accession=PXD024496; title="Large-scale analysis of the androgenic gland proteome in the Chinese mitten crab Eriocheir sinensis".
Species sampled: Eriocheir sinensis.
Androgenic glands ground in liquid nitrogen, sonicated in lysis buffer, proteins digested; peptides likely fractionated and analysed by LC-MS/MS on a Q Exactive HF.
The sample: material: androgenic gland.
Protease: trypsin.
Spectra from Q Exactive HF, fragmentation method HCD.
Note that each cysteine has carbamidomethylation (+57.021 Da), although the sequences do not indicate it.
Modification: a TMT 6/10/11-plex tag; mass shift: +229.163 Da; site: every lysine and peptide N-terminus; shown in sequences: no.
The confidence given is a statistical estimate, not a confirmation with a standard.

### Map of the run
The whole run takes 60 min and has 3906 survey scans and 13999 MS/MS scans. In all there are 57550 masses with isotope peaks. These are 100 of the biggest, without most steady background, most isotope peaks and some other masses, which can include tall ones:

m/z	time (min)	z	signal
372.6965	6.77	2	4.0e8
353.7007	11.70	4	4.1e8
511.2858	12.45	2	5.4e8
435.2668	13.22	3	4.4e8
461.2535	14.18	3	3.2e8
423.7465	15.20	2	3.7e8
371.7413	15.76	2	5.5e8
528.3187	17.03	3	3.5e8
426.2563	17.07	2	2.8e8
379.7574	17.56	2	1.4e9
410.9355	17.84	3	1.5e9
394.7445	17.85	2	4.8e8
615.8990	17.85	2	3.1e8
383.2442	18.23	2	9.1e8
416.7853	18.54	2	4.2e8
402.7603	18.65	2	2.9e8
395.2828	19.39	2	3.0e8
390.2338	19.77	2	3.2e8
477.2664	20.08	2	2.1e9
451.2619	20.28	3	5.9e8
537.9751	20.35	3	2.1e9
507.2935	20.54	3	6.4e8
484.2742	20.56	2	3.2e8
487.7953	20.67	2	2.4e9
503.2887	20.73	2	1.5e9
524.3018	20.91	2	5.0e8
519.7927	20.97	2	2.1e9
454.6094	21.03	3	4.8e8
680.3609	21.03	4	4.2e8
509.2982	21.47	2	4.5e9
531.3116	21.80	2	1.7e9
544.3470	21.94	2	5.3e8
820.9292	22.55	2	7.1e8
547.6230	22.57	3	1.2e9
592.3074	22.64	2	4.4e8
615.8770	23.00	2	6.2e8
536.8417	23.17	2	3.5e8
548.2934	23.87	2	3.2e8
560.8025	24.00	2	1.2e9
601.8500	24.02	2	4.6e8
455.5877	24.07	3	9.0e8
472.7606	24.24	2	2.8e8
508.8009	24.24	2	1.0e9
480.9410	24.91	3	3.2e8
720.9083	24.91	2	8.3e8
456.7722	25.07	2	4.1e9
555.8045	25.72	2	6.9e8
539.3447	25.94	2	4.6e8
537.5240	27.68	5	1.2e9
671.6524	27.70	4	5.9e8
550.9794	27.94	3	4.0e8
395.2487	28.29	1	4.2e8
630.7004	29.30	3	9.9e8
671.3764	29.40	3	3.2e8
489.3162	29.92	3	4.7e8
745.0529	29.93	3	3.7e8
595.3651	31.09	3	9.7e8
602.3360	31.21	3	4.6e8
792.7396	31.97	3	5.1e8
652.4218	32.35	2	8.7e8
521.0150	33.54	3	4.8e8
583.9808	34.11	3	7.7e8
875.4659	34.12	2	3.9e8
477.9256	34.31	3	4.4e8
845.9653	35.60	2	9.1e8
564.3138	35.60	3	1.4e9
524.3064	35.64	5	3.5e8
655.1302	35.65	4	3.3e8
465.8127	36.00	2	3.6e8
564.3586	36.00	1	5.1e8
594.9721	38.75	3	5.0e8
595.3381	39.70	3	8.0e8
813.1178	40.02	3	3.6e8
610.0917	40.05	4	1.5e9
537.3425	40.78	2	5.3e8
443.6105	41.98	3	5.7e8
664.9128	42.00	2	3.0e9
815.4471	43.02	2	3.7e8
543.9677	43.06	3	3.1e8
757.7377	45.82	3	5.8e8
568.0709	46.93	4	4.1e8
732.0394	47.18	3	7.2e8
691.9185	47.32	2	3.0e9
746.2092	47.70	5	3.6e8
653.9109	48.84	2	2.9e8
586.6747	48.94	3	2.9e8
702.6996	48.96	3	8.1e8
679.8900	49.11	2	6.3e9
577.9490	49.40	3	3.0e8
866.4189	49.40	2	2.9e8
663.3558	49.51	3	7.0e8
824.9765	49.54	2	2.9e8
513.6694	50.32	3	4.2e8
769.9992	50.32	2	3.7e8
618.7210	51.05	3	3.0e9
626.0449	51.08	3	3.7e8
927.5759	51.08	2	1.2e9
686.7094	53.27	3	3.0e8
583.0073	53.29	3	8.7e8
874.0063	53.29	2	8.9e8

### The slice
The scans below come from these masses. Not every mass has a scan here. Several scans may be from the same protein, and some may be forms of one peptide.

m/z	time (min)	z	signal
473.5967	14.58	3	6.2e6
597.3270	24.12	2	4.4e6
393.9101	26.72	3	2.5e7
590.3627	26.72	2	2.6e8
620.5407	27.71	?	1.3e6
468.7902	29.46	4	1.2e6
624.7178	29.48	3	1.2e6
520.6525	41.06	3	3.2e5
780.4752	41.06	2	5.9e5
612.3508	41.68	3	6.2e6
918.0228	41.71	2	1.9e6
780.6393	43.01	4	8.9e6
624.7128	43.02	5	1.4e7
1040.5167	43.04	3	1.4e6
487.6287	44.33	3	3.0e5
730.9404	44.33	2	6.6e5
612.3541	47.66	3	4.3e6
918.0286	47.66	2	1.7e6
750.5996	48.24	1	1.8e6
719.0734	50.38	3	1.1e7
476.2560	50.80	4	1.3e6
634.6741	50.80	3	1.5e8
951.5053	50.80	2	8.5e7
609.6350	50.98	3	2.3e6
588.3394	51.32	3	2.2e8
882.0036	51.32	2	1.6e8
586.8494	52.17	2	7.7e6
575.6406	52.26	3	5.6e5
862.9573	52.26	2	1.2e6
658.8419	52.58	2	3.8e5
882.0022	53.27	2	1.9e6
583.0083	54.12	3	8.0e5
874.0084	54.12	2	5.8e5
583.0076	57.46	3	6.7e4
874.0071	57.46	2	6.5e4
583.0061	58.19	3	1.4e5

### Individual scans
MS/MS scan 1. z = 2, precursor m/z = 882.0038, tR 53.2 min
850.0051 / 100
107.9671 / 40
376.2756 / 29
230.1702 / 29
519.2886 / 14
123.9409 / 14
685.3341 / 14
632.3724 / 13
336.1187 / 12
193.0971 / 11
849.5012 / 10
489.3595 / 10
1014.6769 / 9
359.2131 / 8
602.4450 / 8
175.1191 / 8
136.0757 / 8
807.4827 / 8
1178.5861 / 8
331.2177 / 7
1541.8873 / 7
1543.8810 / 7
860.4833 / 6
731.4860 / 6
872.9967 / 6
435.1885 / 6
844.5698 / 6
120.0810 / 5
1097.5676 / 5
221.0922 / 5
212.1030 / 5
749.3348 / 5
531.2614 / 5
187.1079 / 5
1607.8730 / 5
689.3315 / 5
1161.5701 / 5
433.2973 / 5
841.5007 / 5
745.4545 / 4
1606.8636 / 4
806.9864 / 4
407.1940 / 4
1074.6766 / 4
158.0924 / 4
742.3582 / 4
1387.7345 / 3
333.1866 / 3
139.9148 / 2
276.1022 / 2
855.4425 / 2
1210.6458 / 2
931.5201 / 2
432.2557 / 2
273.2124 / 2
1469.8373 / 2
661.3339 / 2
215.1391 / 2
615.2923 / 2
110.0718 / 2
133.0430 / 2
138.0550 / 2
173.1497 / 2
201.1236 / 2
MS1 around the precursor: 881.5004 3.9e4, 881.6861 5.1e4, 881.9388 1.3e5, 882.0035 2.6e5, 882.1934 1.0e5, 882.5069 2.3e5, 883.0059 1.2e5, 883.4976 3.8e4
Match: EM[Oxidation]QDGILELIK - 99%
Source protein: Arginine kinase (Q9NH48, Eriocheir sinensis)
Annotated peaks: y1 at 376.2756 | y2 at 489.3595 | y3 at 602.4450 | y4 at 731.4860 | y5 at 844.5698 | y7 at 1014.6769 | b1 at 359.2131 | b4 at 749.3348 | b8 at 1161.5701 | b10 at 1387.7345 | b4-CH4SO at 685.3341 | b5-CH4SO at 742.3582 | b6-CH4SO at 855.4425 | b8-CH4SO at 1097.5676 | b9-CH4SO at 1210.6458 | a1 at 331.2177 | parent-CH4SO++ at 850.0051 | parent-H2O++ at 872.9967 | intact tag at 230.1702

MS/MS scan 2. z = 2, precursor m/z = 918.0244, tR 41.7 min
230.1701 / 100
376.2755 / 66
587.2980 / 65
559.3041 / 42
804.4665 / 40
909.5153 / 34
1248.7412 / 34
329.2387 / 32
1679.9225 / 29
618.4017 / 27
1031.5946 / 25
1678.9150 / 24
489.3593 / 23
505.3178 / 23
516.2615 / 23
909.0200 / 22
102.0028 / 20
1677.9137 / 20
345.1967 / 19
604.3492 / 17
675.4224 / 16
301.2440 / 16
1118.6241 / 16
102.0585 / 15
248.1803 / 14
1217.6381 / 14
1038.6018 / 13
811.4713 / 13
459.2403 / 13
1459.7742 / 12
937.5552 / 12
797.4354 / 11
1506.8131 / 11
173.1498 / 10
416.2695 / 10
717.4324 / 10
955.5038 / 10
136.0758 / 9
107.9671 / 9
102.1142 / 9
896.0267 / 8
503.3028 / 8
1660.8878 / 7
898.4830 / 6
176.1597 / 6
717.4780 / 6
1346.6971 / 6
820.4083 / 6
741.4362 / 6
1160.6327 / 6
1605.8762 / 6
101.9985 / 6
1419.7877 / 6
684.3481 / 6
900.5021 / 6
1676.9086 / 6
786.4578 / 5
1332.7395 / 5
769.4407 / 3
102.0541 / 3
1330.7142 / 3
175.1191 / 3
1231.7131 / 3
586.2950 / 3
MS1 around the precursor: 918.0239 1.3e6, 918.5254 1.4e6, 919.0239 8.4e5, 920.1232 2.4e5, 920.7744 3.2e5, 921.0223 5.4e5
Match: VSSTLSNLEGELK - 99%
Source protein: Arginine kinase (Q9NH48, Eriocheir sinensis)
Annotated peaks: y1 at 376.2755 | y2 at 489.3593 | y3 at 618.4017 | y4 at 675.4224 | y8 at 1118.6241 | y9 at 1231.7131 | y11 at 1419.7877 | y12 at 1506.8131 | b1 at 329.2387 | b2 at 416.2695 | b3 at 503.3028 | b4 at 604.3492 | b5 at 717.4324 | b6 at 804.4665 | b8 at 1031.5946 | b9 at 1160.6327 | b11 at 1346.6971 | b12 at 1459.7742 | b6-H2O at 786.4578 | b7-H2O at 900.5021 | a1 at 301.2440 | parent-H2O++ at 909.0200 | parent-NH3++ at 909.5153 | immonium E at 102.0541 | intact tag at 230.1701

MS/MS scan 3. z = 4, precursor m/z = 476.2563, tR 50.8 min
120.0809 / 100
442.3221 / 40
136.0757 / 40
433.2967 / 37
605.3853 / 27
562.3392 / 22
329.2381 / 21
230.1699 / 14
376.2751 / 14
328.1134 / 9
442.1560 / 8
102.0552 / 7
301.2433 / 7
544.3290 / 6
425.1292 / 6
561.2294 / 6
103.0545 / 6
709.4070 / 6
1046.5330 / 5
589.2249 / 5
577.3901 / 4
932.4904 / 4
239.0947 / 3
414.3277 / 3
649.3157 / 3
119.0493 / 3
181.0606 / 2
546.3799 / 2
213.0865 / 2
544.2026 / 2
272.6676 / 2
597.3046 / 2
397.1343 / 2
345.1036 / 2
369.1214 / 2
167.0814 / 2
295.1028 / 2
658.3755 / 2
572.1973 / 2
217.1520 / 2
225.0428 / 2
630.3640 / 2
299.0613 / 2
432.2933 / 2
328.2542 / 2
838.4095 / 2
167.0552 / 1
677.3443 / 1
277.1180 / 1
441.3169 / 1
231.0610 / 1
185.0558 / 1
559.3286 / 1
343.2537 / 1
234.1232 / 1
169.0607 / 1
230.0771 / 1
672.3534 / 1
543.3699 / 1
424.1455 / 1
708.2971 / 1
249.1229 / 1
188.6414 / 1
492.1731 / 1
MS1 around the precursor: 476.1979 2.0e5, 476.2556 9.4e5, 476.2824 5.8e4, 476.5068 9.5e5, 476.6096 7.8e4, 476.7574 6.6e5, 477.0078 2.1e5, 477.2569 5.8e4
Match: VLYPN[Deamidated]DNFFEGK - 85%; else VLYPNDN[Deamidated]FFEGK - 10%
Too few site-determining ions to place the modification firmly.
Source protein: Glycogen phosphorylase, muscle form (PYGM, P00489, Oryctolagus cuniculus), a common contaminant
Annotated peaks (top candidate): y1 at 376.2751 | y1++ at 188.6414 | y2 at 433.2967 | y2++ at 217.1520 | y3 at 562.3392 | y4 at 709.4070 | y9++ at 649.3157 | b1 at 329.2381 | b2 at 442.3221 | b3 at 605.3853 | b6 at 932.4904 | b7 at 1046.5330 | y3-H2O at 544.3290 | y3-H2O++ at 272.6676 | a1 at 301.2433 | a2 at 414.3277 | a3 at 577.3901 | internal PN[Deamidated] at 213.0865 | internal DN at 230.0771 | internal N[Deamidated]D at 231.0610 | internal FE-CO at 249.1229 | internal FE at 277.1180 | internal PN[Deamidated]D at 328.1134 | internal N[Deamidated]DN at 345.1036 | internal PN[Deamidated]DN at 442.1560 | internal N[Deamidated]DNF at 492.1731 | internal PN[Deamidated]DNF at 589.2249 | immonium E at 102.0552 | immonium F at 120.0809 | immonium Y at 136.0757 | intact tag at 230.1699

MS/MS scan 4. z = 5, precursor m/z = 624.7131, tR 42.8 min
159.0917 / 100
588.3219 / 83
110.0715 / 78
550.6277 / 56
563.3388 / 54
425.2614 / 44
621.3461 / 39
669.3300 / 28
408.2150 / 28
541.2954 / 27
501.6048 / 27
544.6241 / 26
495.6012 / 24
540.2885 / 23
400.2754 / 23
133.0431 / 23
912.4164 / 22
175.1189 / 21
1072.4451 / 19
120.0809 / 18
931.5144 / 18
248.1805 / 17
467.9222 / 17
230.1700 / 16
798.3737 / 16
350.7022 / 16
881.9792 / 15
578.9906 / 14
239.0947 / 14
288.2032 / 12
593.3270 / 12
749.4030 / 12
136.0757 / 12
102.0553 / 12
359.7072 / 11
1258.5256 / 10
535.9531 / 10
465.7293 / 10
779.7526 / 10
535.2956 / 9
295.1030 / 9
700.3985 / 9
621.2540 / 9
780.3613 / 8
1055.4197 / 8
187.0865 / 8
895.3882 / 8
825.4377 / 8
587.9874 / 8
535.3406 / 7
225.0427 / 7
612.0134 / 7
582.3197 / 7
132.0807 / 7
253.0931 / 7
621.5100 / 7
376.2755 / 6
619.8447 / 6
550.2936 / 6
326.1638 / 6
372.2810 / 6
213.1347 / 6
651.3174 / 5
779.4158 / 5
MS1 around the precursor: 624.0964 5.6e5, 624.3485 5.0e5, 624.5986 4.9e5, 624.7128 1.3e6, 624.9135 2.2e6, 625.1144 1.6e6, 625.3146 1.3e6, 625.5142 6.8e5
Match: GIYHN[Deamidated]DNKTFLVWCNEEDHLR - 95%
Source protein: Arginine kinase (Q9NH48, Eriocheir sinensis)
Annotated peaks: y1 at 175.1189 | y2 at 288.2032 | y3 at 425.2614 | y3++ at 213.1347 | y4 at 540.2885 | y5 at 669.3300 | y6 at 798.3737 | y7 at 912.4164 | y8 at 1072.4451 | y9 at 1258.5256 | b2 at 400.2754 | b3 at 563.3388 | b4 at 700.3985 | b4++ at 350.7022 | b5++ at 408.2150 | b6++ at 465.7293 | b8+++ at 467.9222 | b9+++ at 501.6048 | b10++ at 825.4377 | b10+++ at 550.6277 | b11++ at 881.9792 | b11+++ at 588.3219 | b12++ at 931.5144 | b12+++ at 621.3461 | y5-H2O at 651.3174 | y5-H2O++ at 326.1638 | y6-H2O at 780.3613 | y7-NH3 at 895.3882 | y8-NH3 at 1055.4197 | y9-NH3++ at 621.2540 | a2 at 372.2810 | a3 at 535.3406 | internal HN[Deamidated] at 253.0931 | immonium E at 102.0553 | immonium H at 110.0715 | immonium F at 120.0809 | immonium C(cam) at 133.0431 | immonium Y at 136.0757 | immonium W at 159.0917 | intact tag at 230.1700

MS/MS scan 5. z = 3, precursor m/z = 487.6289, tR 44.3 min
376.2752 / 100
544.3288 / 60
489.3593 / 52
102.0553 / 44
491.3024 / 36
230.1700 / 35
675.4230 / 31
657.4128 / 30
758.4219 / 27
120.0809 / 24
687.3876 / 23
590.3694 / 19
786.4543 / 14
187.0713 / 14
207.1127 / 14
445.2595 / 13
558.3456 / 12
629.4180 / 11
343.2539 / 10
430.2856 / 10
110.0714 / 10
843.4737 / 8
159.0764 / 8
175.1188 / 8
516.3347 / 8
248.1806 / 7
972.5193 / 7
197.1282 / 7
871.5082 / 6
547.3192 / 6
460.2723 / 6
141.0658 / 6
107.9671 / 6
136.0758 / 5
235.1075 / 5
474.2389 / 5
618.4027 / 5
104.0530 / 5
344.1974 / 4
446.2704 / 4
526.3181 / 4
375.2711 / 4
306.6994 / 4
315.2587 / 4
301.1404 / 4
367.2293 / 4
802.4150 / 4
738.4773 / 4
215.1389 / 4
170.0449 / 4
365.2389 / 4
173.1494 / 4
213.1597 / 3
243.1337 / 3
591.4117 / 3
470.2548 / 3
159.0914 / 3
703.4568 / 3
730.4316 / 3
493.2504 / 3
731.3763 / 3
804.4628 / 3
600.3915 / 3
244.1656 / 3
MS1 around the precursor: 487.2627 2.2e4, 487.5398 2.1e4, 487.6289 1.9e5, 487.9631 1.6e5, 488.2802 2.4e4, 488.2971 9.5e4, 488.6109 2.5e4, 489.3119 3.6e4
Relative to scan 2, the neutral mass is about 374.17 Da lighter. Shared peaks include that scan's y1, y2, y3 and y4. Shifted by that mass: scan 2's b5 to 343.2539 (b1 here), b6 to 430.2856 (b2 here), b8 to 657.4128 (b4 here), b9 to 786.4543 (b5 here), b11 to 972.5193 (b7 here).
Match: LSNLEGELK - 99%
Source protein: Arginine kinase (Q9NH48, Eriocheir sinensis)
Annotated peaks: y1 at 376.2752 | y2 at 489.3593 | y3 at 618.4027 | y4 at 675.4230 | y5 at 804.4628 | b1 at 343.2539 | b2 at 430.2856 | b3 at 544.3288 | b4 at 657.4128 | b5 at 786.4543 | b6 at 843.4737 | b7 at 972.5193 | y3-H2O at 600.3915 | b3-H2O at 526.3181 | a1 at 315.2587 | a3 at 516.3347 | a4 at 629.4180 | internal EG-CO at 159.0764 | internal EG at 187.0713 | internal LE-CO at 215.1389 | internal LE at 243.1337 | immonium E at 102.0553 | intact tag at 230.1700

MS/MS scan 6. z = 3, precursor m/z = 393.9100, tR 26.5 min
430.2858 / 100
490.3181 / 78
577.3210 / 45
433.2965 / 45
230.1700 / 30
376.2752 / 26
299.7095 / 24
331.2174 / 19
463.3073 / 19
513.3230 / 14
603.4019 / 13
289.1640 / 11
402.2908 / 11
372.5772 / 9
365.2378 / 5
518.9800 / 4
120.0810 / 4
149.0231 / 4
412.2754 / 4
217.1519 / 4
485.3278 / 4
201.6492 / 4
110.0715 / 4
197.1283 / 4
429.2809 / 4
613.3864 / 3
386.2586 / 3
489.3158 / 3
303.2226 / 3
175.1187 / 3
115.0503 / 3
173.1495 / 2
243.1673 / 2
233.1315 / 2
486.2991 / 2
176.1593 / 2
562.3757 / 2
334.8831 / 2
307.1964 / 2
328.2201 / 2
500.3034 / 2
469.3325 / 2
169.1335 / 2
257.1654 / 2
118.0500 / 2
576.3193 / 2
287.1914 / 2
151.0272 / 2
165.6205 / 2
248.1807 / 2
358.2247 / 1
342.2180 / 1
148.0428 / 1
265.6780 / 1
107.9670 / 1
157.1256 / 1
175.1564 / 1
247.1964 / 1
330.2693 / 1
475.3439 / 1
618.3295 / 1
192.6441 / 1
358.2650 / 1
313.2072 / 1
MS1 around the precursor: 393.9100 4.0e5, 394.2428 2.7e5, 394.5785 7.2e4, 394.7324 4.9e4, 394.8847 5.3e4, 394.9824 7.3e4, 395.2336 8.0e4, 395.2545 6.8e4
Match: TVM[Oxidation]IGGK - 99%
Source protein: Glycogen phosphorylase, muscle form (PYGM, P00489, Oryctolagus cuniculus), a common contaminant
Annotated peaks: y1 at 376.2752 | y2 at 433.2965 | y2++ at 217.1519 | y3 at 490.3181 | y4 at 603.4019 | b1 at 331.2174 | b2 at 430.2858 | b3 at 577.3210 | y1-H2O at 358.2650 | b2-H2O at 412.2754 | b3-CH4SO at 513.3230 | a1 at 303.2226 | a2 at 402.2908 | parent-CH4SO+++ at 372.5772 | internal GG at 115.0503 | intact tag at 230.1700

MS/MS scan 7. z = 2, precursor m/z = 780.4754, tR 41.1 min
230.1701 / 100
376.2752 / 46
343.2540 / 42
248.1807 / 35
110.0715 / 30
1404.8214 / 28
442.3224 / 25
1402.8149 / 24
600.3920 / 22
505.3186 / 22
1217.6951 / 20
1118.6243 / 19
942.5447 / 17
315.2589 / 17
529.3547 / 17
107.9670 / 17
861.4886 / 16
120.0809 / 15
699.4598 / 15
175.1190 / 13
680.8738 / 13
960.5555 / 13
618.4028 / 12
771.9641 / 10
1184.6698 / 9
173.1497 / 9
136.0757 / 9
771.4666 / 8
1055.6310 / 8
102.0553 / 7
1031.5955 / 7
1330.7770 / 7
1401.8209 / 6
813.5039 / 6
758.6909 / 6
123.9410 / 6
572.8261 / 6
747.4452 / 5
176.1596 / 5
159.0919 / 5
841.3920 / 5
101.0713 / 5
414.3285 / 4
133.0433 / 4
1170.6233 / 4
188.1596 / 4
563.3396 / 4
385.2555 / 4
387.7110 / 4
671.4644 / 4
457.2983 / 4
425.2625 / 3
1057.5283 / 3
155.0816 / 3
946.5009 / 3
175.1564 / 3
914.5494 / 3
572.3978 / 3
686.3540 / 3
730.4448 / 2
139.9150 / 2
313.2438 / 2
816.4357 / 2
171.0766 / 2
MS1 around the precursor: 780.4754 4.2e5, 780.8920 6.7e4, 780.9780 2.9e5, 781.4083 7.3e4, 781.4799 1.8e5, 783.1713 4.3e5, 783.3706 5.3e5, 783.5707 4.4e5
Match: LVSAVNEIEK - 99%
Source protein: Arginine kinase (Q9NH48, Eriocheir sinensis)
Annotated peaks: y1 at 376.2752 | y2 at 505.3186 | y3 at 618.4028 | y4 at 747.4452 | y5 at 861.4886 | y6 at 960.5555 | y7 at 1031.5955 | y8 at 1118.6243 | y9 at 1217.6951 | b1 at 343.2540 | b2 at 442.3224 | b3 at 529.3547 | b4 at 600.3920 | b5 at 699.4598 | b6 at 813.5039 | b7 at 942.5447 | b8 at 1055.6310 | b9 at 1184.6698 | a1 at 315.2589 | a2 at 414.3285 | a4 at 572.3978 | a5 at 671.4644 | a7 at 914.5494 | parent-H2O++ at 771.4666 | parent-NH3++ at 771.9641 | immonium E at 102.0553 | intact tag at 230.1701

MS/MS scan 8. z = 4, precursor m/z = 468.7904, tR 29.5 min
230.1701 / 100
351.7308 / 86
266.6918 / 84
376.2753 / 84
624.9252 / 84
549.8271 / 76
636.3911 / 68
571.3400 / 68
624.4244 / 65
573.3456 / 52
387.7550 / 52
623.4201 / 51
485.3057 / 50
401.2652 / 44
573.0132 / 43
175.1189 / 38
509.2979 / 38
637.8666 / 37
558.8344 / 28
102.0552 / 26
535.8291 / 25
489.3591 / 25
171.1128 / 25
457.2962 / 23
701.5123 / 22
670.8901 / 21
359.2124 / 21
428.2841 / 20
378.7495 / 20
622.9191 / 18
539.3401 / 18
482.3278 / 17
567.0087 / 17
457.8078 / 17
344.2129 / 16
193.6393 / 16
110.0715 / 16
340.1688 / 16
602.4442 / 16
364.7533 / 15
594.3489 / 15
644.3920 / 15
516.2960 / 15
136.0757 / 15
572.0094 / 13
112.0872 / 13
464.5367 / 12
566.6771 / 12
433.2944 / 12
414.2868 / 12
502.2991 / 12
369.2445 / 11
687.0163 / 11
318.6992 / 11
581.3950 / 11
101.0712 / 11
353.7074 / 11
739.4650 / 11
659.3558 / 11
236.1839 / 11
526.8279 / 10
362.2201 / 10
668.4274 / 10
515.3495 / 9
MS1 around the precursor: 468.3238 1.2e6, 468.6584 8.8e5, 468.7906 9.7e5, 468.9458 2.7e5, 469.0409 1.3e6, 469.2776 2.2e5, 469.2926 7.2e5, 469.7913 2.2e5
Match: RLVSAVNEIEKR - 99%
Source protein: Arginine kinase (Q9NH48, Eriocheir sinensis)
Annotated peaks: y1 at 175.1189 | y2++ at 266.6918 | y4++ at 387.7550 | y6++ at 509.2979 | y7++ at 558.8344 | y8++ at 594.3489 | y9++ at 637.8666 | b1++ at 193.6393 | b5++ at 378.7495 | b6++ at 428.2841 | b7++ at 485.3057 | b8++ at 549.8271 | b10++ at 670.8901 | b11+++ at 566.6771 | y2-NH3 at 515.3495 | y3-NH3 at 644.3920 | b2-NH3 at 482.3278 | b3-NH3 at 581.3950 | b4-NH3 at 668.4274 | b5-NH3 at 739.4650 | parent-NH3++++ at 464.5367 | immonium E at 102.0552 | immonium R-NH3 at 112.0872 | intact tag at 230.1701 | b11+++ 13C at 567.0087

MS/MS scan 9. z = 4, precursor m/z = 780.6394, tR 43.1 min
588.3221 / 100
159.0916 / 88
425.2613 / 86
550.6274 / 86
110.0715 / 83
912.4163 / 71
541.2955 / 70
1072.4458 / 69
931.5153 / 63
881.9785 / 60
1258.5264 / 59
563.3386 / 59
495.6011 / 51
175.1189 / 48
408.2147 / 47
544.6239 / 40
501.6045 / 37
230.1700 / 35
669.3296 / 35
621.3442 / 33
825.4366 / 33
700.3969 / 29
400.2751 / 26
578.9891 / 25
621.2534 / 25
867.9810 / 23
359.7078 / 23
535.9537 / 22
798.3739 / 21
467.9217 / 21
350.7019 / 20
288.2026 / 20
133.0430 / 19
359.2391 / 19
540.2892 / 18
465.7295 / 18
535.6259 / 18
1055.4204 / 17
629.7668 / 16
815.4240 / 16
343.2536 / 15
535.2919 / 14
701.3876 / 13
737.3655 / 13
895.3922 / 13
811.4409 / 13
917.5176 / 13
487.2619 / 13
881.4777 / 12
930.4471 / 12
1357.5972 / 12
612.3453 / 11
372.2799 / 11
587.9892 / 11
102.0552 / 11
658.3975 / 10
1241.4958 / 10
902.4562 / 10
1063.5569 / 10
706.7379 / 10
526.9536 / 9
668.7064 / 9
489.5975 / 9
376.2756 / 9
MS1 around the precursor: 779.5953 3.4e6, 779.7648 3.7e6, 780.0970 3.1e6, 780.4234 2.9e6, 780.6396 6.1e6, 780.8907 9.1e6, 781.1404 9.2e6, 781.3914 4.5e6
The same neutral mass as scan 4, in a different charge state and at about the same time. Shared peaks include that scan's y2, y3, y4, y5, y6, y7, y8 and y9.
Match: GIYHN[Deamidated]DNKTFLVWCNEEDHLR - 99%
Source protein: Arginine kinase (Q9NH48, Eriocheir sinensis)
Annotated peaks: y1 at 175.1189 | y2 at 288.2026 | y3 at 425.2613 | y4 at 540.2892 | y5 at 669.3296 | y6 at 798.3739 | y7 at 912.4163 | y8 at 1072.4458 | y9 at 1258.5264 | y9++ at 629.7668 | y10 at 1357.5972 | b2 at 400.2751 | b3 at 563.3386 | b4 at 700.3969 | b4++ at 350.7019 | b5 at 815.4240 | b5++ at 408.2147 | b6 at 930.4471 | b6++ at 465.7295 | b8+++ at 467.9217 | b9+++ at 501.6045 | b10++ at 825.4366 | b10+++ at 550.6274 | b11++ at 881.9785 | b11+++ at 588.3221 | b12++ at 931.5153 | b12+++ at 621.3442 | y7-NH3 at 895.3922 | y8-NH3 at 1055.4204 | y9-NH3 at 1241.4958 | y9-NH3++ at 621.2534 | a2 at 372.2799 | a6 at 902.4562 | immonium E at 102.0552 | immonium H at 110.0715 | immonium C(cam) at 133.0430 | immonium W at 159.0916 | intact tag at 230.1700

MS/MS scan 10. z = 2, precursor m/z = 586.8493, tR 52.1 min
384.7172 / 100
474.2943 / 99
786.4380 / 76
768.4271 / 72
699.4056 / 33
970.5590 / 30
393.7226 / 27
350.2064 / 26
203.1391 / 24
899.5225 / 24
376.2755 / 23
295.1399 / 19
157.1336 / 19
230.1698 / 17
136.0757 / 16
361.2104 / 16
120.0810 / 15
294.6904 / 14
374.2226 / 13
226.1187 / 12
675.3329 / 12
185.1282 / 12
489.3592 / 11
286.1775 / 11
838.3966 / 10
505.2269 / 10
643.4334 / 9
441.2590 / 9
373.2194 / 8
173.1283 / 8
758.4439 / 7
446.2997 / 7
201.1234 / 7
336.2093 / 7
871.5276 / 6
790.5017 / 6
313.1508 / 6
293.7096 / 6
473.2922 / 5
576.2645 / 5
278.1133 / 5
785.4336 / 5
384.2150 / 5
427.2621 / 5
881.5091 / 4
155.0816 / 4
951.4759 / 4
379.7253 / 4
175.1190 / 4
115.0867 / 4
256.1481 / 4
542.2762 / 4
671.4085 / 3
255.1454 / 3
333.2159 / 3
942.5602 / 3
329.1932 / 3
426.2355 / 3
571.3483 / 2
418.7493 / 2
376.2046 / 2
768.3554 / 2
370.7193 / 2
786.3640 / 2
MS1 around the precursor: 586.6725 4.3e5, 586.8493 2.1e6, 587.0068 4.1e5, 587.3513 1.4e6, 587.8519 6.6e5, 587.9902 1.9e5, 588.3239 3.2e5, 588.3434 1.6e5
Match: MLPQSLAIA - 99%
Source protein: glutathione transferase (PGDS, I6LWU2, Eriocheir sinensis)
Annotated peaks: y2 at 203.1391 | b1 at 361.2104 | b2 at 474.2943 | b3 at 571.3483 | b4 at 699.4056 | b5 at 786.4380 | b6 at 899.5225 | b7 at 970.5590 | y2-H2O at 185.1282 | b5-H2O at 768.4271 | b6-H2O at 881.5091 | a1 at 333.2159 | a2 at 446.2997 | a4 at 671.4085 | a5 at 758.4439 | a6 at 871.5276 | a7 at 942.5602 | internal SL-CO at 173.1283 | internal SL at 201.1234 | internal PQ at 226.1187 | internal PQS-H2O at 295.1399 | internal PQS at 313.1508 | internal LPQS at 426.2355 | intact tag at 230.1698

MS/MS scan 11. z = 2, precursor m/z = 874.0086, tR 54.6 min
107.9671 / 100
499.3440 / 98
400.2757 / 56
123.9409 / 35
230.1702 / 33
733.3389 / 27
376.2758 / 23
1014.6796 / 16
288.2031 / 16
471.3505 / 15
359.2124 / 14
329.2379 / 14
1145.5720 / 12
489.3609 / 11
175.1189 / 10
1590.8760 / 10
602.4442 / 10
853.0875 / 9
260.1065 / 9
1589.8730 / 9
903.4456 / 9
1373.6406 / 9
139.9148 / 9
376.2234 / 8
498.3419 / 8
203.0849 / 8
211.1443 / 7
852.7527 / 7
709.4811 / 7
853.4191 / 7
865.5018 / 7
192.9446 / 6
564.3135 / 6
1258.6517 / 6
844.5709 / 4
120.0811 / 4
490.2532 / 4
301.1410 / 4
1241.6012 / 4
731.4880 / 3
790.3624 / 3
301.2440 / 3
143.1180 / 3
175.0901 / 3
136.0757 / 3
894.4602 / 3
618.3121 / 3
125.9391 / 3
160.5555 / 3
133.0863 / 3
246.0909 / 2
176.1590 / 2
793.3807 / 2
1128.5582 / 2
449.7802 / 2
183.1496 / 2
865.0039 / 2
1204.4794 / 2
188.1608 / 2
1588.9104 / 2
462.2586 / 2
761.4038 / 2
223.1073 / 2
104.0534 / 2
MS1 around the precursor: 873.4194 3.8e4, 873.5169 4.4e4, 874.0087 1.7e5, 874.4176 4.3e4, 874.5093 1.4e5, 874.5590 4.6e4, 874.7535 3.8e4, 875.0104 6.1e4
Against scan 1, the neutral mass is about 15.99 Da lighter. Recurring here: scan 1's b1, y1, y2, y3, y4, y5 and y7. Shifted by that mass: that scan's b4 to 733.3389, b8 to 1145.5720.
Match: EMQDGILELIK - 99%
Source protein: Arginine kinase (Q9NH48, Eriocheir sinensis)
Annotated peaks: y1 at 376.2758 | y2 at 489.3609 | y3 at 602.4442 | y4 at 731.4880 | y5 at 844.5709 | y7 at 1014.6796 | b1 at 359.2124 | b2 at 490.2532 | b3 at 618.3121 | b4 at 733.3389 | b5 at 790.3624 | b6 at 903.4456 | b8 at 1145.5720 | b9 at 1258.6517 | y2-H2O at 471.3505 | a2 at 462.2586 | parent-H2O++ at 865.0039 | parent-NH3++ at 865.5018 | immonium M at 104.0534 | intact tag at 230.1702

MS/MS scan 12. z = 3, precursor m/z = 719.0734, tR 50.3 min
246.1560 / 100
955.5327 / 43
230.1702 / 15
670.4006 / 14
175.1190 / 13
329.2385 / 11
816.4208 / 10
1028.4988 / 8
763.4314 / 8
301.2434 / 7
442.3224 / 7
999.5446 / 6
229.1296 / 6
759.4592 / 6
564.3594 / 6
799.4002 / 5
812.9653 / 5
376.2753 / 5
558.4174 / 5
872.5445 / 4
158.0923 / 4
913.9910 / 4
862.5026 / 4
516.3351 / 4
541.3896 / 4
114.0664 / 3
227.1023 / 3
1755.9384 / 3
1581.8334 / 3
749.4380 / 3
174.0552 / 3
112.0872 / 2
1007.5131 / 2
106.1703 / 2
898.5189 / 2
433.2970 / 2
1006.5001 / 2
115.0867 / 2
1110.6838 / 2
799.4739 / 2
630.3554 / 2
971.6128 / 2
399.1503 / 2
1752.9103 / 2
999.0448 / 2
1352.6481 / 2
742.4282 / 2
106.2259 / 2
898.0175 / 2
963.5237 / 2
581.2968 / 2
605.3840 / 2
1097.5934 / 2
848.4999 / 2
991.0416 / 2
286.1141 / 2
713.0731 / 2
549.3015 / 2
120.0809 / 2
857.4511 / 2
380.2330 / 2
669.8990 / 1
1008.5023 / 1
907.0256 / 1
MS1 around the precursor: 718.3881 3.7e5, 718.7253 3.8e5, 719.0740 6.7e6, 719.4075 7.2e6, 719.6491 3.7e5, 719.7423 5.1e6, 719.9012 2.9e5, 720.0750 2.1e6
Match: VLVW[Dioxidation]LVRPDGEVVADAR - 90%
Source protein: TEP1-F (D7NQT0, Eriocheir sinensis)
Annotated peaks: y1 at 175.1190 | y2 at 246.1560 | y6 at 630.3554 | y8 at 816.4208 | y10 at 1028.4988 | y15++ at 857.4511 | y16++ at 913.9910 | b1 at 329.2385 | b2 at 442.3224 | b3 at 541.3896 | b4 at 759.4592 | b5 at 872.5445 | b6 at 971.6128 | b7++ at 564.3594 | b9++ at 670.4006 | b11++ at 763.4314 | b12++ at 812.9653 | b13++ at 862.5026 | b14++ at 898.0175 | b15++ at 955.5327 | b16++ at 991.0416 | y1-NH3 at 158.0923 | y2-NH3 at 229.1296 | y8-NH3 at 799.4002 | b7-NH3 at 1110.6838 | a1 at 301.2434 | parent-H2O+++ at 713.0731 | internal PDGE at 399.1503 | immonium R-NH3 at 112.0872 | intact tag at 230.1702 | b14++ 13C at 898.5189

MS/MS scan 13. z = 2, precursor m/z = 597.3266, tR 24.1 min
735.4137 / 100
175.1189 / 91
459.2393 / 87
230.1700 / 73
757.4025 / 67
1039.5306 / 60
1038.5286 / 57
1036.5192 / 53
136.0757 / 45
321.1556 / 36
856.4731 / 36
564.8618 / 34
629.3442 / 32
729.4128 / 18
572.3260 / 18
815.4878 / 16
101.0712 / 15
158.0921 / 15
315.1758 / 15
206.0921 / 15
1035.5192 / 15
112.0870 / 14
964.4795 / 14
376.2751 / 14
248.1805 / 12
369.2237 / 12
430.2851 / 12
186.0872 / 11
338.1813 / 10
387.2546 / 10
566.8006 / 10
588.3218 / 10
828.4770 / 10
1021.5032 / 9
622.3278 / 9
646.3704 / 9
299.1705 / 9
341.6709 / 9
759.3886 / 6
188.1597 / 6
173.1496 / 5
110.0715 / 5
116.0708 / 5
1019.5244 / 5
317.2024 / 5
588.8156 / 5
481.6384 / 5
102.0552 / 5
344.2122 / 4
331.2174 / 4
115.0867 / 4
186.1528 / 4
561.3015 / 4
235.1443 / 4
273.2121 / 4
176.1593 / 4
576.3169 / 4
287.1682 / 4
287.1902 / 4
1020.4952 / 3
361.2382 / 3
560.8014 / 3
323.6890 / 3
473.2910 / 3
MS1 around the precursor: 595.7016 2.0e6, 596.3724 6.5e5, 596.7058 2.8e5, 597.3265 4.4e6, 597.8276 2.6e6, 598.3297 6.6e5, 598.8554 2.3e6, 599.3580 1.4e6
Match: GGDLGQVYR - 99%
Source protein: Arginine kinase (Q9NH48, Eriocheir sinensis)
Annotated peaks: y1 at 175.1189 | y2 at 338.1813 | y5 at 622.3278 | y6 at 735.4137 | b1 at 287.1902 | b2 at 344.2122 | b3 at 459.2393 | b4 at 572.3260 | b5 at 629.3442 | b6 at 757.4025 | b7 at 856.4731 | b8 at 1019.5244 | y1-NH3 at 158.0921 | y2-NH3 at 321.1556 | a6 at 729.4128 | a7 at 828.4770 | parent-H2O++ at 588.3218 | parent-NH3++ at 588.8156 | internal GQ at 186.0872 | internal LGQ at 299.1705 | immonium Q at 101.0712 | immonium R-NH3 at 112.0870 | immonium Y at 136.0757 | intact tag at 230.1700

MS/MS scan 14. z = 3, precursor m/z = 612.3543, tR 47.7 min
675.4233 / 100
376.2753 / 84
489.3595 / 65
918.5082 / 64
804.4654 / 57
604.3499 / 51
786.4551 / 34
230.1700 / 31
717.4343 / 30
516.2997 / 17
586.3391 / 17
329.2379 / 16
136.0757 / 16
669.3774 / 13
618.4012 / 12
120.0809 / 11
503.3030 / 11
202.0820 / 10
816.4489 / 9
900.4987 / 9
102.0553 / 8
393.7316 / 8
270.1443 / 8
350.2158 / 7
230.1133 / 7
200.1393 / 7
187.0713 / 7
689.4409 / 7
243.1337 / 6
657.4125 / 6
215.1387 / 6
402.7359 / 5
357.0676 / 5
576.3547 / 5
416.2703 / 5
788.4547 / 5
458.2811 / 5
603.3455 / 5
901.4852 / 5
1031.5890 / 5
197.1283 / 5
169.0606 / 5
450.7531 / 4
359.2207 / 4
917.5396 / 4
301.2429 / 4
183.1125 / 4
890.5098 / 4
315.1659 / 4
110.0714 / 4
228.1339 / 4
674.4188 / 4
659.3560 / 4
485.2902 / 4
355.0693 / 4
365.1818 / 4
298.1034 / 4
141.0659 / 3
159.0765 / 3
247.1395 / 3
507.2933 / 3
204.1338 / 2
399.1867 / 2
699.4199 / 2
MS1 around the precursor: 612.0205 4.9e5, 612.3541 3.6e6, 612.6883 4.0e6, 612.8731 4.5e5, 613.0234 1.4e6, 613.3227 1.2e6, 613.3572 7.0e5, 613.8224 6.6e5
Same neutral mass as scan 2, in a different charge state, but 6 min later. The peaks in common include scan 2's b4, b5, b6, b8, y1, y2, y3 and y4.
Match: VSSTLSNLEGELK - 99%
Source protein: Arginine kinase (Q9NH48, Eriocheir sinensis)
Annotated peaks: y1 at 376.2753 | y2 at 489.3595 | y3 at 618.4012 | y4 at 675.4233 | y5++ at 402.7359 | y7++ at 516.2997 | b1 at 329.2379 | b2 at 416.2703 | b3 at 503.3030 | b4 at 604.3499 | b5 at 717.4343 | b6 at 804.4654 | b7 at 918.5082 | b8 at 1031.5890 | y4-H2O at 657.4125 | y5-H2O++ at 393.7316 | y7-H2O++ at 507.2933 | b3-H2O at 485.2902 | b4-H2O at 586.3391 | b5-H2O at 699.4199 | b6-H2O at 786.4551 | b7-H2O at 900.4987 | b7-NH3 at 901.4852 | a1 at 301.2429 | a4 at 576.3547 | a5 at 689.4409 | a7 at 890.5098 | internal EG-CO at 159.0765 | internal EG-H2O at 169.0606 | internal EG at 187.0713 | internal TL-H2O at 197.1283 | internal NL-CO at 200.1393 | internal SN at 202.0820 | internal TL at 215.1387 | internal NL at 228.1339 | internal LE at 243.1337 | internal LSN at 315.1659 | immonium E at 102.0553 | intact tag at 230.1700

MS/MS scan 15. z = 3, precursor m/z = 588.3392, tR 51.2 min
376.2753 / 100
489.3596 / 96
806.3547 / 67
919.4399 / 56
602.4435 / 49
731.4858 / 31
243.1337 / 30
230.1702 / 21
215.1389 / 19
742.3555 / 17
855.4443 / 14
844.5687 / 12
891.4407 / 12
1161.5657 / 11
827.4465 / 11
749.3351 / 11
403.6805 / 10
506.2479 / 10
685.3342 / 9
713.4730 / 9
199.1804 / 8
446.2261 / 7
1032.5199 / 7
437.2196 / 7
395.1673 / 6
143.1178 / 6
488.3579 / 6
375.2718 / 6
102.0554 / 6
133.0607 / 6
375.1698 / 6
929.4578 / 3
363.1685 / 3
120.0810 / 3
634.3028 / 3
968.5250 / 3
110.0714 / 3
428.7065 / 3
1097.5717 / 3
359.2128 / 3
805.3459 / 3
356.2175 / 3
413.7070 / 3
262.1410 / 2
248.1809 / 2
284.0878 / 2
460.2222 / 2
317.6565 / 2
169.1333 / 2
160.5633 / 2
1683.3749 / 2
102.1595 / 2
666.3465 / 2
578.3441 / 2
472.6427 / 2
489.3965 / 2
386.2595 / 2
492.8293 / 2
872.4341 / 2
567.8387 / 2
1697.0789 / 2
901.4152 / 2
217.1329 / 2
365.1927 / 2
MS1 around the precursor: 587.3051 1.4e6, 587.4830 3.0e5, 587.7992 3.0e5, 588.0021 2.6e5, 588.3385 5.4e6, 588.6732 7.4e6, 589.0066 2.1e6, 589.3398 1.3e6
The same neutral mass as scan 1, in a different charge state, but 2 min earlier. Shared peaks include that scan's b1, b4, b8, y1, y2, y3, y4 and y5.
Match: EM[Oxidation]QDGILELIK - 99%
Source protein: Arginine kinase (Q9NH48, Eriocheir sinensis)
Annotated peaks: y1 at 376.2753 | y2 at 489.3596 | y3 at 602.4435 | y4 at 731.4858 | y5 at 844.5687 | b1 at 359.2128 | b2 at 506.2479 | b3 at 634.3028 | b4 at 749.3351 | b5 at 806.3547 | b6 at 919.4399 | b7 at 1032.5199 | b8 at 1161.5657 | y4-H2O at 713.4730 | b4-CH4SO at 685.3342 | b5-CH4SO at 742.3555 | b6-CH4SO at 855.4443 | b7-CH4SO at 968.5250 | b8-CH4SO at 1097.5717 | a6 at 891.4407 | internal LE-CO at 215.1389 | internal LE at 243.1337 | internal ILE at 356.2175 | immonium E at 102.0554 | intact tag at 230.1702

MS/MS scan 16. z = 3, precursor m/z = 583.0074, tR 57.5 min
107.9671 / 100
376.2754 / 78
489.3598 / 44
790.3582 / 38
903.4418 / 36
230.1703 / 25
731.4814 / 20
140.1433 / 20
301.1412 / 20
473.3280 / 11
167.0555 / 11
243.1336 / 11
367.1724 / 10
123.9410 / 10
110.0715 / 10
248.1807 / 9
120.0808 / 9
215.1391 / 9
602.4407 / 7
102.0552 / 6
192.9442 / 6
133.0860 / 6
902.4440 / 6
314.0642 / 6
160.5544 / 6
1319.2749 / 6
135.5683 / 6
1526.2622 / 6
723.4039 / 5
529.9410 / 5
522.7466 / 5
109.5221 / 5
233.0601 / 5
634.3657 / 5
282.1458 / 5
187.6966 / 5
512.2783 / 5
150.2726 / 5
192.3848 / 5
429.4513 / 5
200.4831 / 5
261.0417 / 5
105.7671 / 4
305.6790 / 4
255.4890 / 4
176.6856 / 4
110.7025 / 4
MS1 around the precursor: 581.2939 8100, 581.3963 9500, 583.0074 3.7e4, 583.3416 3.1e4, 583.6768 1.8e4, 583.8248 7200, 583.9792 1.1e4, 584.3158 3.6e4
Same neutral mass as scan 11, at another charge, but 3 min later. Shared peaks include that scan's b5, b6, y1, y2, y3 and y4.
Match: EMQDGILELIK - 99%
Source protein: Arginine kinase (Q9NH48, Eriocheir sinensis)
Annotated peaks: y1 at 376.2754 | y2 at 489.3598 | y3 at 602.4407 | y4 at 731.4814 | b5 at 790.3582 | b6 at 903.4418 | immonium E at 102.0552 | intact tag at 230.1703

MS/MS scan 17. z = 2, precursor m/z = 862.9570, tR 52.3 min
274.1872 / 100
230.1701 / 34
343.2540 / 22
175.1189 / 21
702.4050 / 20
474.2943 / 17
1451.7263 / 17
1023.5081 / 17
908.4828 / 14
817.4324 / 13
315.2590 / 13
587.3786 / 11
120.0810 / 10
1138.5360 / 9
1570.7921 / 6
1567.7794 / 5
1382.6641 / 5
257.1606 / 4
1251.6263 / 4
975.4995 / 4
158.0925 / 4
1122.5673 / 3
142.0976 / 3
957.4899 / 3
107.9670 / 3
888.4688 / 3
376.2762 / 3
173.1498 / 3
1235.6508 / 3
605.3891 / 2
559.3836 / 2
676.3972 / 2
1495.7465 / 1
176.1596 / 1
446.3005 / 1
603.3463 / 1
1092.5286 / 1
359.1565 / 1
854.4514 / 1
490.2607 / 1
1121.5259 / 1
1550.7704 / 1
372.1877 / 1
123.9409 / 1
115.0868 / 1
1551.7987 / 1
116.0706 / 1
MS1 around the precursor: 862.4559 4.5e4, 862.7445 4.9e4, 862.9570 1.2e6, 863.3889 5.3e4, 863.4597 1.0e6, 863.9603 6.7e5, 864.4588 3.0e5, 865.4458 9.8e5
Match: IMLN[Deamidated]DASFLTDVR - 99%
Source protein: TEP1-F (D7NQT0, Eriocheir sinensis)
Annotated peaks: y1 at 175.1189 | y2 at 274.1872 | y4 at 490.2607 | y5 at 603.3463 | y8 at 908.4828 | y9 at 1023.5081 | y10 at 1138.5360 | y11 at 1251.6263 | y12 at 1382.6641 | b1 at 343.2540 | b2 at 474.2943 | b3 at 587.3786 | b4 at 702.4050 | b5 at 817.4324 | b6 at 888.4688 | b7 at 975.4995 | b8 at 1122.5673 | b9 at 1235.6508 | b11 at 1451.7263 | y1-NH3 at 158.0925 | y2-NH3 at 257.1606 | y3-NH3 at 372.1877 | b7-H2O at 957.4899 | a1 at 315.2590 | a2 at 446.3005 | a3 at 559.3836 | parent-NH3++ at 854.4514 | immonium F at 120.0810 | intact tag at 230.1701

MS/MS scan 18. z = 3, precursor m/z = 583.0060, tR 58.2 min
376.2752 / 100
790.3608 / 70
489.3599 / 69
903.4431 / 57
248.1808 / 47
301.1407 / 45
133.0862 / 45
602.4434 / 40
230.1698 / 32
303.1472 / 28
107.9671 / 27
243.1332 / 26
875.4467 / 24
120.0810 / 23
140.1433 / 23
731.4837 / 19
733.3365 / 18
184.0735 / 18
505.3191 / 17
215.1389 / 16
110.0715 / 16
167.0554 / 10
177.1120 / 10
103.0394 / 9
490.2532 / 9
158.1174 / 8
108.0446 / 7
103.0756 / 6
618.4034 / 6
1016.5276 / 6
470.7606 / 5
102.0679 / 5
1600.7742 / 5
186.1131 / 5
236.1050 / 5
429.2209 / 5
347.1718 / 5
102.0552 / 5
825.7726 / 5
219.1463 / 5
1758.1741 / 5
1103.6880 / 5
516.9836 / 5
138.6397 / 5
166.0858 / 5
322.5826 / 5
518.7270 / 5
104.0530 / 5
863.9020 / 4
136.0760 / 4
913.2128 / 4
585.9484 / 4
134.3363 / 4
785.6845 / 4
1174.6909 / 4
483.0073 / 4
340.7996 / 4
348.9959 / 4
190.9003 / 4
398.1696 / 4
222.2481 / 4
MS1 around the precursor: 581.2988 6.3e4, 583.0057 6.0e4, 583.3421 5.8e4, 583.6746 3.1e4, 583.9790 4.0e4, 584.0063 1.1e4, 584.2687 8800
The same precursor as scan 16. Shared peaks include that scan's b5, b6, y1, y2, y3 and y4.
Match: EMQDGILELIK - 99%
Source protein: Arginine kinase (Q9NH48, Eriocheir sinensis)
Annotated peaks: y1 at 376.2752 | y2 at 489.3599 | y3 at 602.4434 | y4 at 731.4837 | b2 at 490.2532 | b4 at 733.3365 | b5 at 790.3608 | b6 at 903.4431 | b7 at 1016.5276 | a6 at 875.4467 | internal LE-CO at 215.1389 | internal LE at 243.1332 | immonium E at 102.0552 | immonium M at 104.0530 | intact tag at 230.1698

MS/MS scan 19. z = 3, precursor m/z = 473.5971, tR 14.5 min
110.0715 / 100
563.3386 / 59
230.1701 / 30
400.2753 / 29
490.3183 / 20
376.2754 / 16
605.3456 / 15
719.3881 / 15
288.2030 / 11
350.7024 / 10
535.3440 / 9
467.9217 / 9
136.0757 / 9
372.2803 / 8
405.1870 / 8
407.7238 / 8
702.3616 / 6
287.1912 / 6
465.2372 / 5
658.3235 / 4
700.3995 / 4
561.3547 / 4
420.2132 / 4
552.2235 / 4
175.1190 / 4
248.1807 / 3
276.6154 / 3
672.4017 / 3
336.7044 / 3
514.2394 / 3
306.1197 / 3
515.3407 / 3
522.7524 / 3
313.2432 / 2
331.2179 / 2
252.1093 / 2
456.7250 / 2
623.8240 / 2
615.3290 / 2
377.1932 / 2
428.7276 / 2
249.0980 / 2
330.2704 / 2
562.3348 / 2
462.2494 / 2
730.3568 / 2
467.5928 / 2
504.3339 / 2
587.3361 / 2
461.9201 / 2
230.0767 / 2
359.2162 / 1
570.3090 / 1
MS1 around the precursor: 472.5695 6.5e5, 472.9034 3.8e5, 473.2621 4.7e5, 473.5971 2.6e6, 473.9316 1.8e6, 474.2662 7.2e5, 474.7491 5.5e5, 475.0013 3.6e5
Against scan 9, the neutral mass is about 1700.76 Da lighter. Shared peaks include scan 9's b2, b3, b4 and b4++.
Match: GIYHNDNK - 99%
Source protein: Arginine kinase (Q9NH48, Eriocheir sinensis)
Annotated peaks: y1 at 376.2754 | y2 at 490.3183 | y3 at 605.3456 | y4 at 719.3881 | y5++ at 428.7276 | b1 at 287.1912 | b2 at 400.2753 | b3 at 563.3386 | b4 at 700.3995 | b4++ at 350.7024 | b5++ at 407.7238 | b6++ at 465.2372 | y3-H2O at 587.3361 | y4-NH3 at 702.3616 | y5-NH3++ at 420.2132 | b6-NH3++ at 456.7250 | a2 at 372.2803 | a3 at 535.3440 | a4 at 672.4017 | parent-H2O+++ at 467.5928 | parent-NH3+++ at 467.9217 | internal ND at 230.0767 | internal HN at 252.1093 | immonium H at 110.0715 | immonium Y at 136.0757 | intact tag at 230.1701

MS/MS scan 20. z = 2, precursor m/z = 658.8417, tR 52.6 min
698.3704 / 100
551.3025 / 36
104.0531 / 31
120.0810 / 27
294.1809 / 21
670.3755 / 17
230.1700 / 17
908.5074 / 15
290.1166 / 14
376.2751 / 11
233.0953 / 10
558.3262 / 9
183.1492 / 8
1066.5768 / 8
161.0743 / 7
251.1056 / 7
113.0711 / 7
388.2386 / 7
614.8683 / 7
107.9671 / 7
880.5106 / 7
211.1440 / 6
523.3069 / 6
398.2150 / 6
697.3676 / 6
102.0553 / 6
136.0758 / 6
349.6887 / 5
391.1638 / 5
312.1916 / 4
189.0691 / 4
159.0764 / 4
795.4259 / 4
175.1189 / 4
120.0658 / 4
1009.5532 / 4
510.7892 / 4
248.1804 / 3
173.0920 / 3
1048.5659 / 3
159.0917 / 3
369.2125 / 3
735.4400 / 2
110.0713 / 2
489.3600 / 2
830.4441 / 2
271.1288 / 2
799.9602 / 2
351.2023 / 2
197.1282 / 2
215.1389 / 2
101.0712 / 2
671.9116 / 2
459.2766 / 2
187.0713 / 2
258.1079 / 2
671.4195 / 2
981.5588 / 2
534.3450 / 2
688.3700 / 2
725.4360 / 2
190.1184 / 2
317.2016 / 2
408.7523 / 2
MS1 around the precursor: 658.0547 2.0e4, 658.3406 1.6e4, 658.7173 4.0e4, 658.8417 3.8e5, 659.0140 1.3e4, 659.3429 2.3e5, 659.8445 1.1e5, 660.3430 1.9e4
Match: GTYFPLTGMT - 99%
Source protein: Arginine kinase (Q9NH48, Eriocheir sinensis)
Annotated peaks: y1 at 120.0658 | y2 at 251.1056 | b2 at 388.2386 | b3 at 551.3025 | b4 at 698.3704 | b5 at 795.4259 | b6 at 908.5074 | b7 at 1009.5532 | b8 at 1066.5768 | y1-H2O at 102.0553 | y2-H2O at 233.0953 | y3-H2O at 290.1166 | y4-H2O at 391.1638 | b8-H2O at 1048.5659 | a3 at 523.3069 | a4 at 670.3755 | a6 at 880.5106 | a7 at 981.5588 | internal TG at 159.0764 | internal GM-CO at 161.0743 | internal PL-CO at 183.1492 | internal GM at 189.0691 | internal LT-H2O at 197.1282 | internal PL at 211.1440 | internal LT at 215.1389 | internal PLT-H2O at 294.1809 | internal PLT at 312.1916 | internal PLTG at 369.2125 | immonium M at 104.0531 | immonium F at 120.0810 | immonium Y at 136.0758 | intact tag at 230.1700

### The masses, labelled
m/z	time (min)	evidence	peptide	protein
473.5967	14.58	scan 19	GIYHNDNK	Arginine kinase (Q9NH48)
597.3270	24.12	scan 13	GGDLGQVYR	Arginine kinase (Q9NH48)
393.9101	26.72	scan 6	TVM[Oxidation]IGGK	PYGM of Oryctolagus cuniculus, a contaminant
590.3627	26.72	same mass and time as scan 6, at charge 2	TVM[Oxidation]IGGK	PYGM of Oryctolagus cuniculus, a contaminant
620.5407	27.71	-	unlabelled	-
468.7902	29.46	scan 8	RLVSAVNEIEKR	Arginine kinase (Q9NH48)
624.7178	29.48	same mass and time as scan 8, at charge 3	RLVSAVNEIEKR	Arginine kinase (Q9NH48)
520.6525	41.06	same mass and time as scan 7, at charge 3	LVSAVNEIEK	Arginine kinase (Q9NH48)
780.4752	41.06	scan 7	LVSAVNEIEK	Arginine kinase (Q9NH48)
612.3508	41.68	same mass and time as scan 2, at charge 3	VSSTLSNLEGELK	Arginine kinase (Q9NH48)
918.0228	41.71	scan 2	VSSTLSNLEGELK	Arginine kinase (Q9NH48)
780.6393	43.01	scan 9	GIYHN[Deamidated]DNKTFLVWCNEEDHLR	Arginine kinase (Q9NH48)
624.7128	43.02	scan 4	GIYHN[Deamidated]DNKTFLVWCNEEDHLR	Arginine kinase (Q9NH48)
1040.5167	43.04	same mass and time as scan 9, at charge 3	GIYHN[Deamidated]DNKTFLVWCNEEDHLR	Arginine kinase (Q9NH48)
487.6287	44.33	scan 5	LSNLEGELK	Arginine kinase (Q9NH48)
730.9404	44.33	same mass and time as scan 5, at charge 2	LSNLEGELK	Arginine kinase (Q9NH48)
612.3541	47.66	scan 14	VSSTLSNLEGELK	Arginine kinase (Q9NH48)
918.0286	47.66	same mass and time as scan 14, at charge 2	VSSTLSNLEGELK	Arginine kinase (Q9NH48)
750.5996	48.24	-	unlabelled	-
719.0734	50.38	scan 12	VLVW[Dioxidation]LVRPDGEVVADAR	TEP1-F (D7NQT0)
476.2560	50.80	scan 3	VLYPN[Deamidated]DNFFEGK (site uncertain)	PYGM of Oryctolagus cuniculus, a contaminant
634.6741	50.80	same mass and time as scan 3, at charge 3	VLYPN[Deamidated]DNFFEGK (site uncertain)	PYGM of Oryctolagus cuniculus, a contaminant
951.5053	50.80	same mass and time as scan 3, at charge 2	VLYPN[Deamidated]DNFFEGK (site uncertain)	PYGM of Oryctolagus cuniculus, a contaminant
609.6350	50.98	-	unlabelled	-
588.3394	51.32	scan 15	EM[Oxidation]QDGILELIK	Arginine kinase (Q9NH48)
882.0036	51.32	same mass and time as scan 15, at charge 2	EM[Oxidation]QDGILELIK	Arginine kinase (Q9NH48)
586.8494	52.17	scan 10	MLPQSLAIA	PGDS
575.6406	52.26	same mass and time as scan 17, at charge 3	IMLN[Deamidated]DASFLTDVR	TEP1-F (D7NQT0)
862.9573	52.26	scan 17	IMLN[Deamidated]DASFLTDVR	TEP1-F (D7NQT0)
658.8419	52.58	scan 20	GTYFPLTGMT	Arginine kinase (Q9NH48)
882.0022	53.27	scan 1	EM[Oxidation]QDGILELIK	Arginine kinase (Q9NH48)
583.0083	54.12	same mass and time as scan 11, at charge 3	EMQDGILELIK	Arginine kinase (Q9NH48)
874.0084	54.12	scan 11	EMQDGILELIK	Arginine kinase (Q9NH48)
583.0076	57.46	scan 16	EMQDGILELIK	Arginine kinase (Q9NH48)
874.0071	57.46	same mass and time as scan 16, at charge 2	EMQDGILELIK	Arginine kinase (Q9NH48)
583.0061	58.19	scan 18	EMQDGILELIK	Arginine kinase (Q9NH48)

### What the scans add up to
- Scans 1, 2, 4, 5, 7, 8, 9, 11, 13, 14, 15, 16, 18, 19 and 20: 9 peptides of Arginine kinase (Q9NH48, Eriocheir sinensis). These scans cover residues 152-174, 209-229, 236-256 and 341-351 of its 357 residues.
- Scans 3 and 6: 2 peptides of Glycogen phosphorylase, muscle form (PYGM, P00489, Oryctolagus cuniculus), a common contaminant. These scans cover residues 279-290 and 603-609 of its 843 residues.
- Scans 12 and 17: 2 peptides of TEP1-F (D7NQT0, Eriocheir sinensis). These scans cover residues 424-436 and 548-564 of its 1457 residues.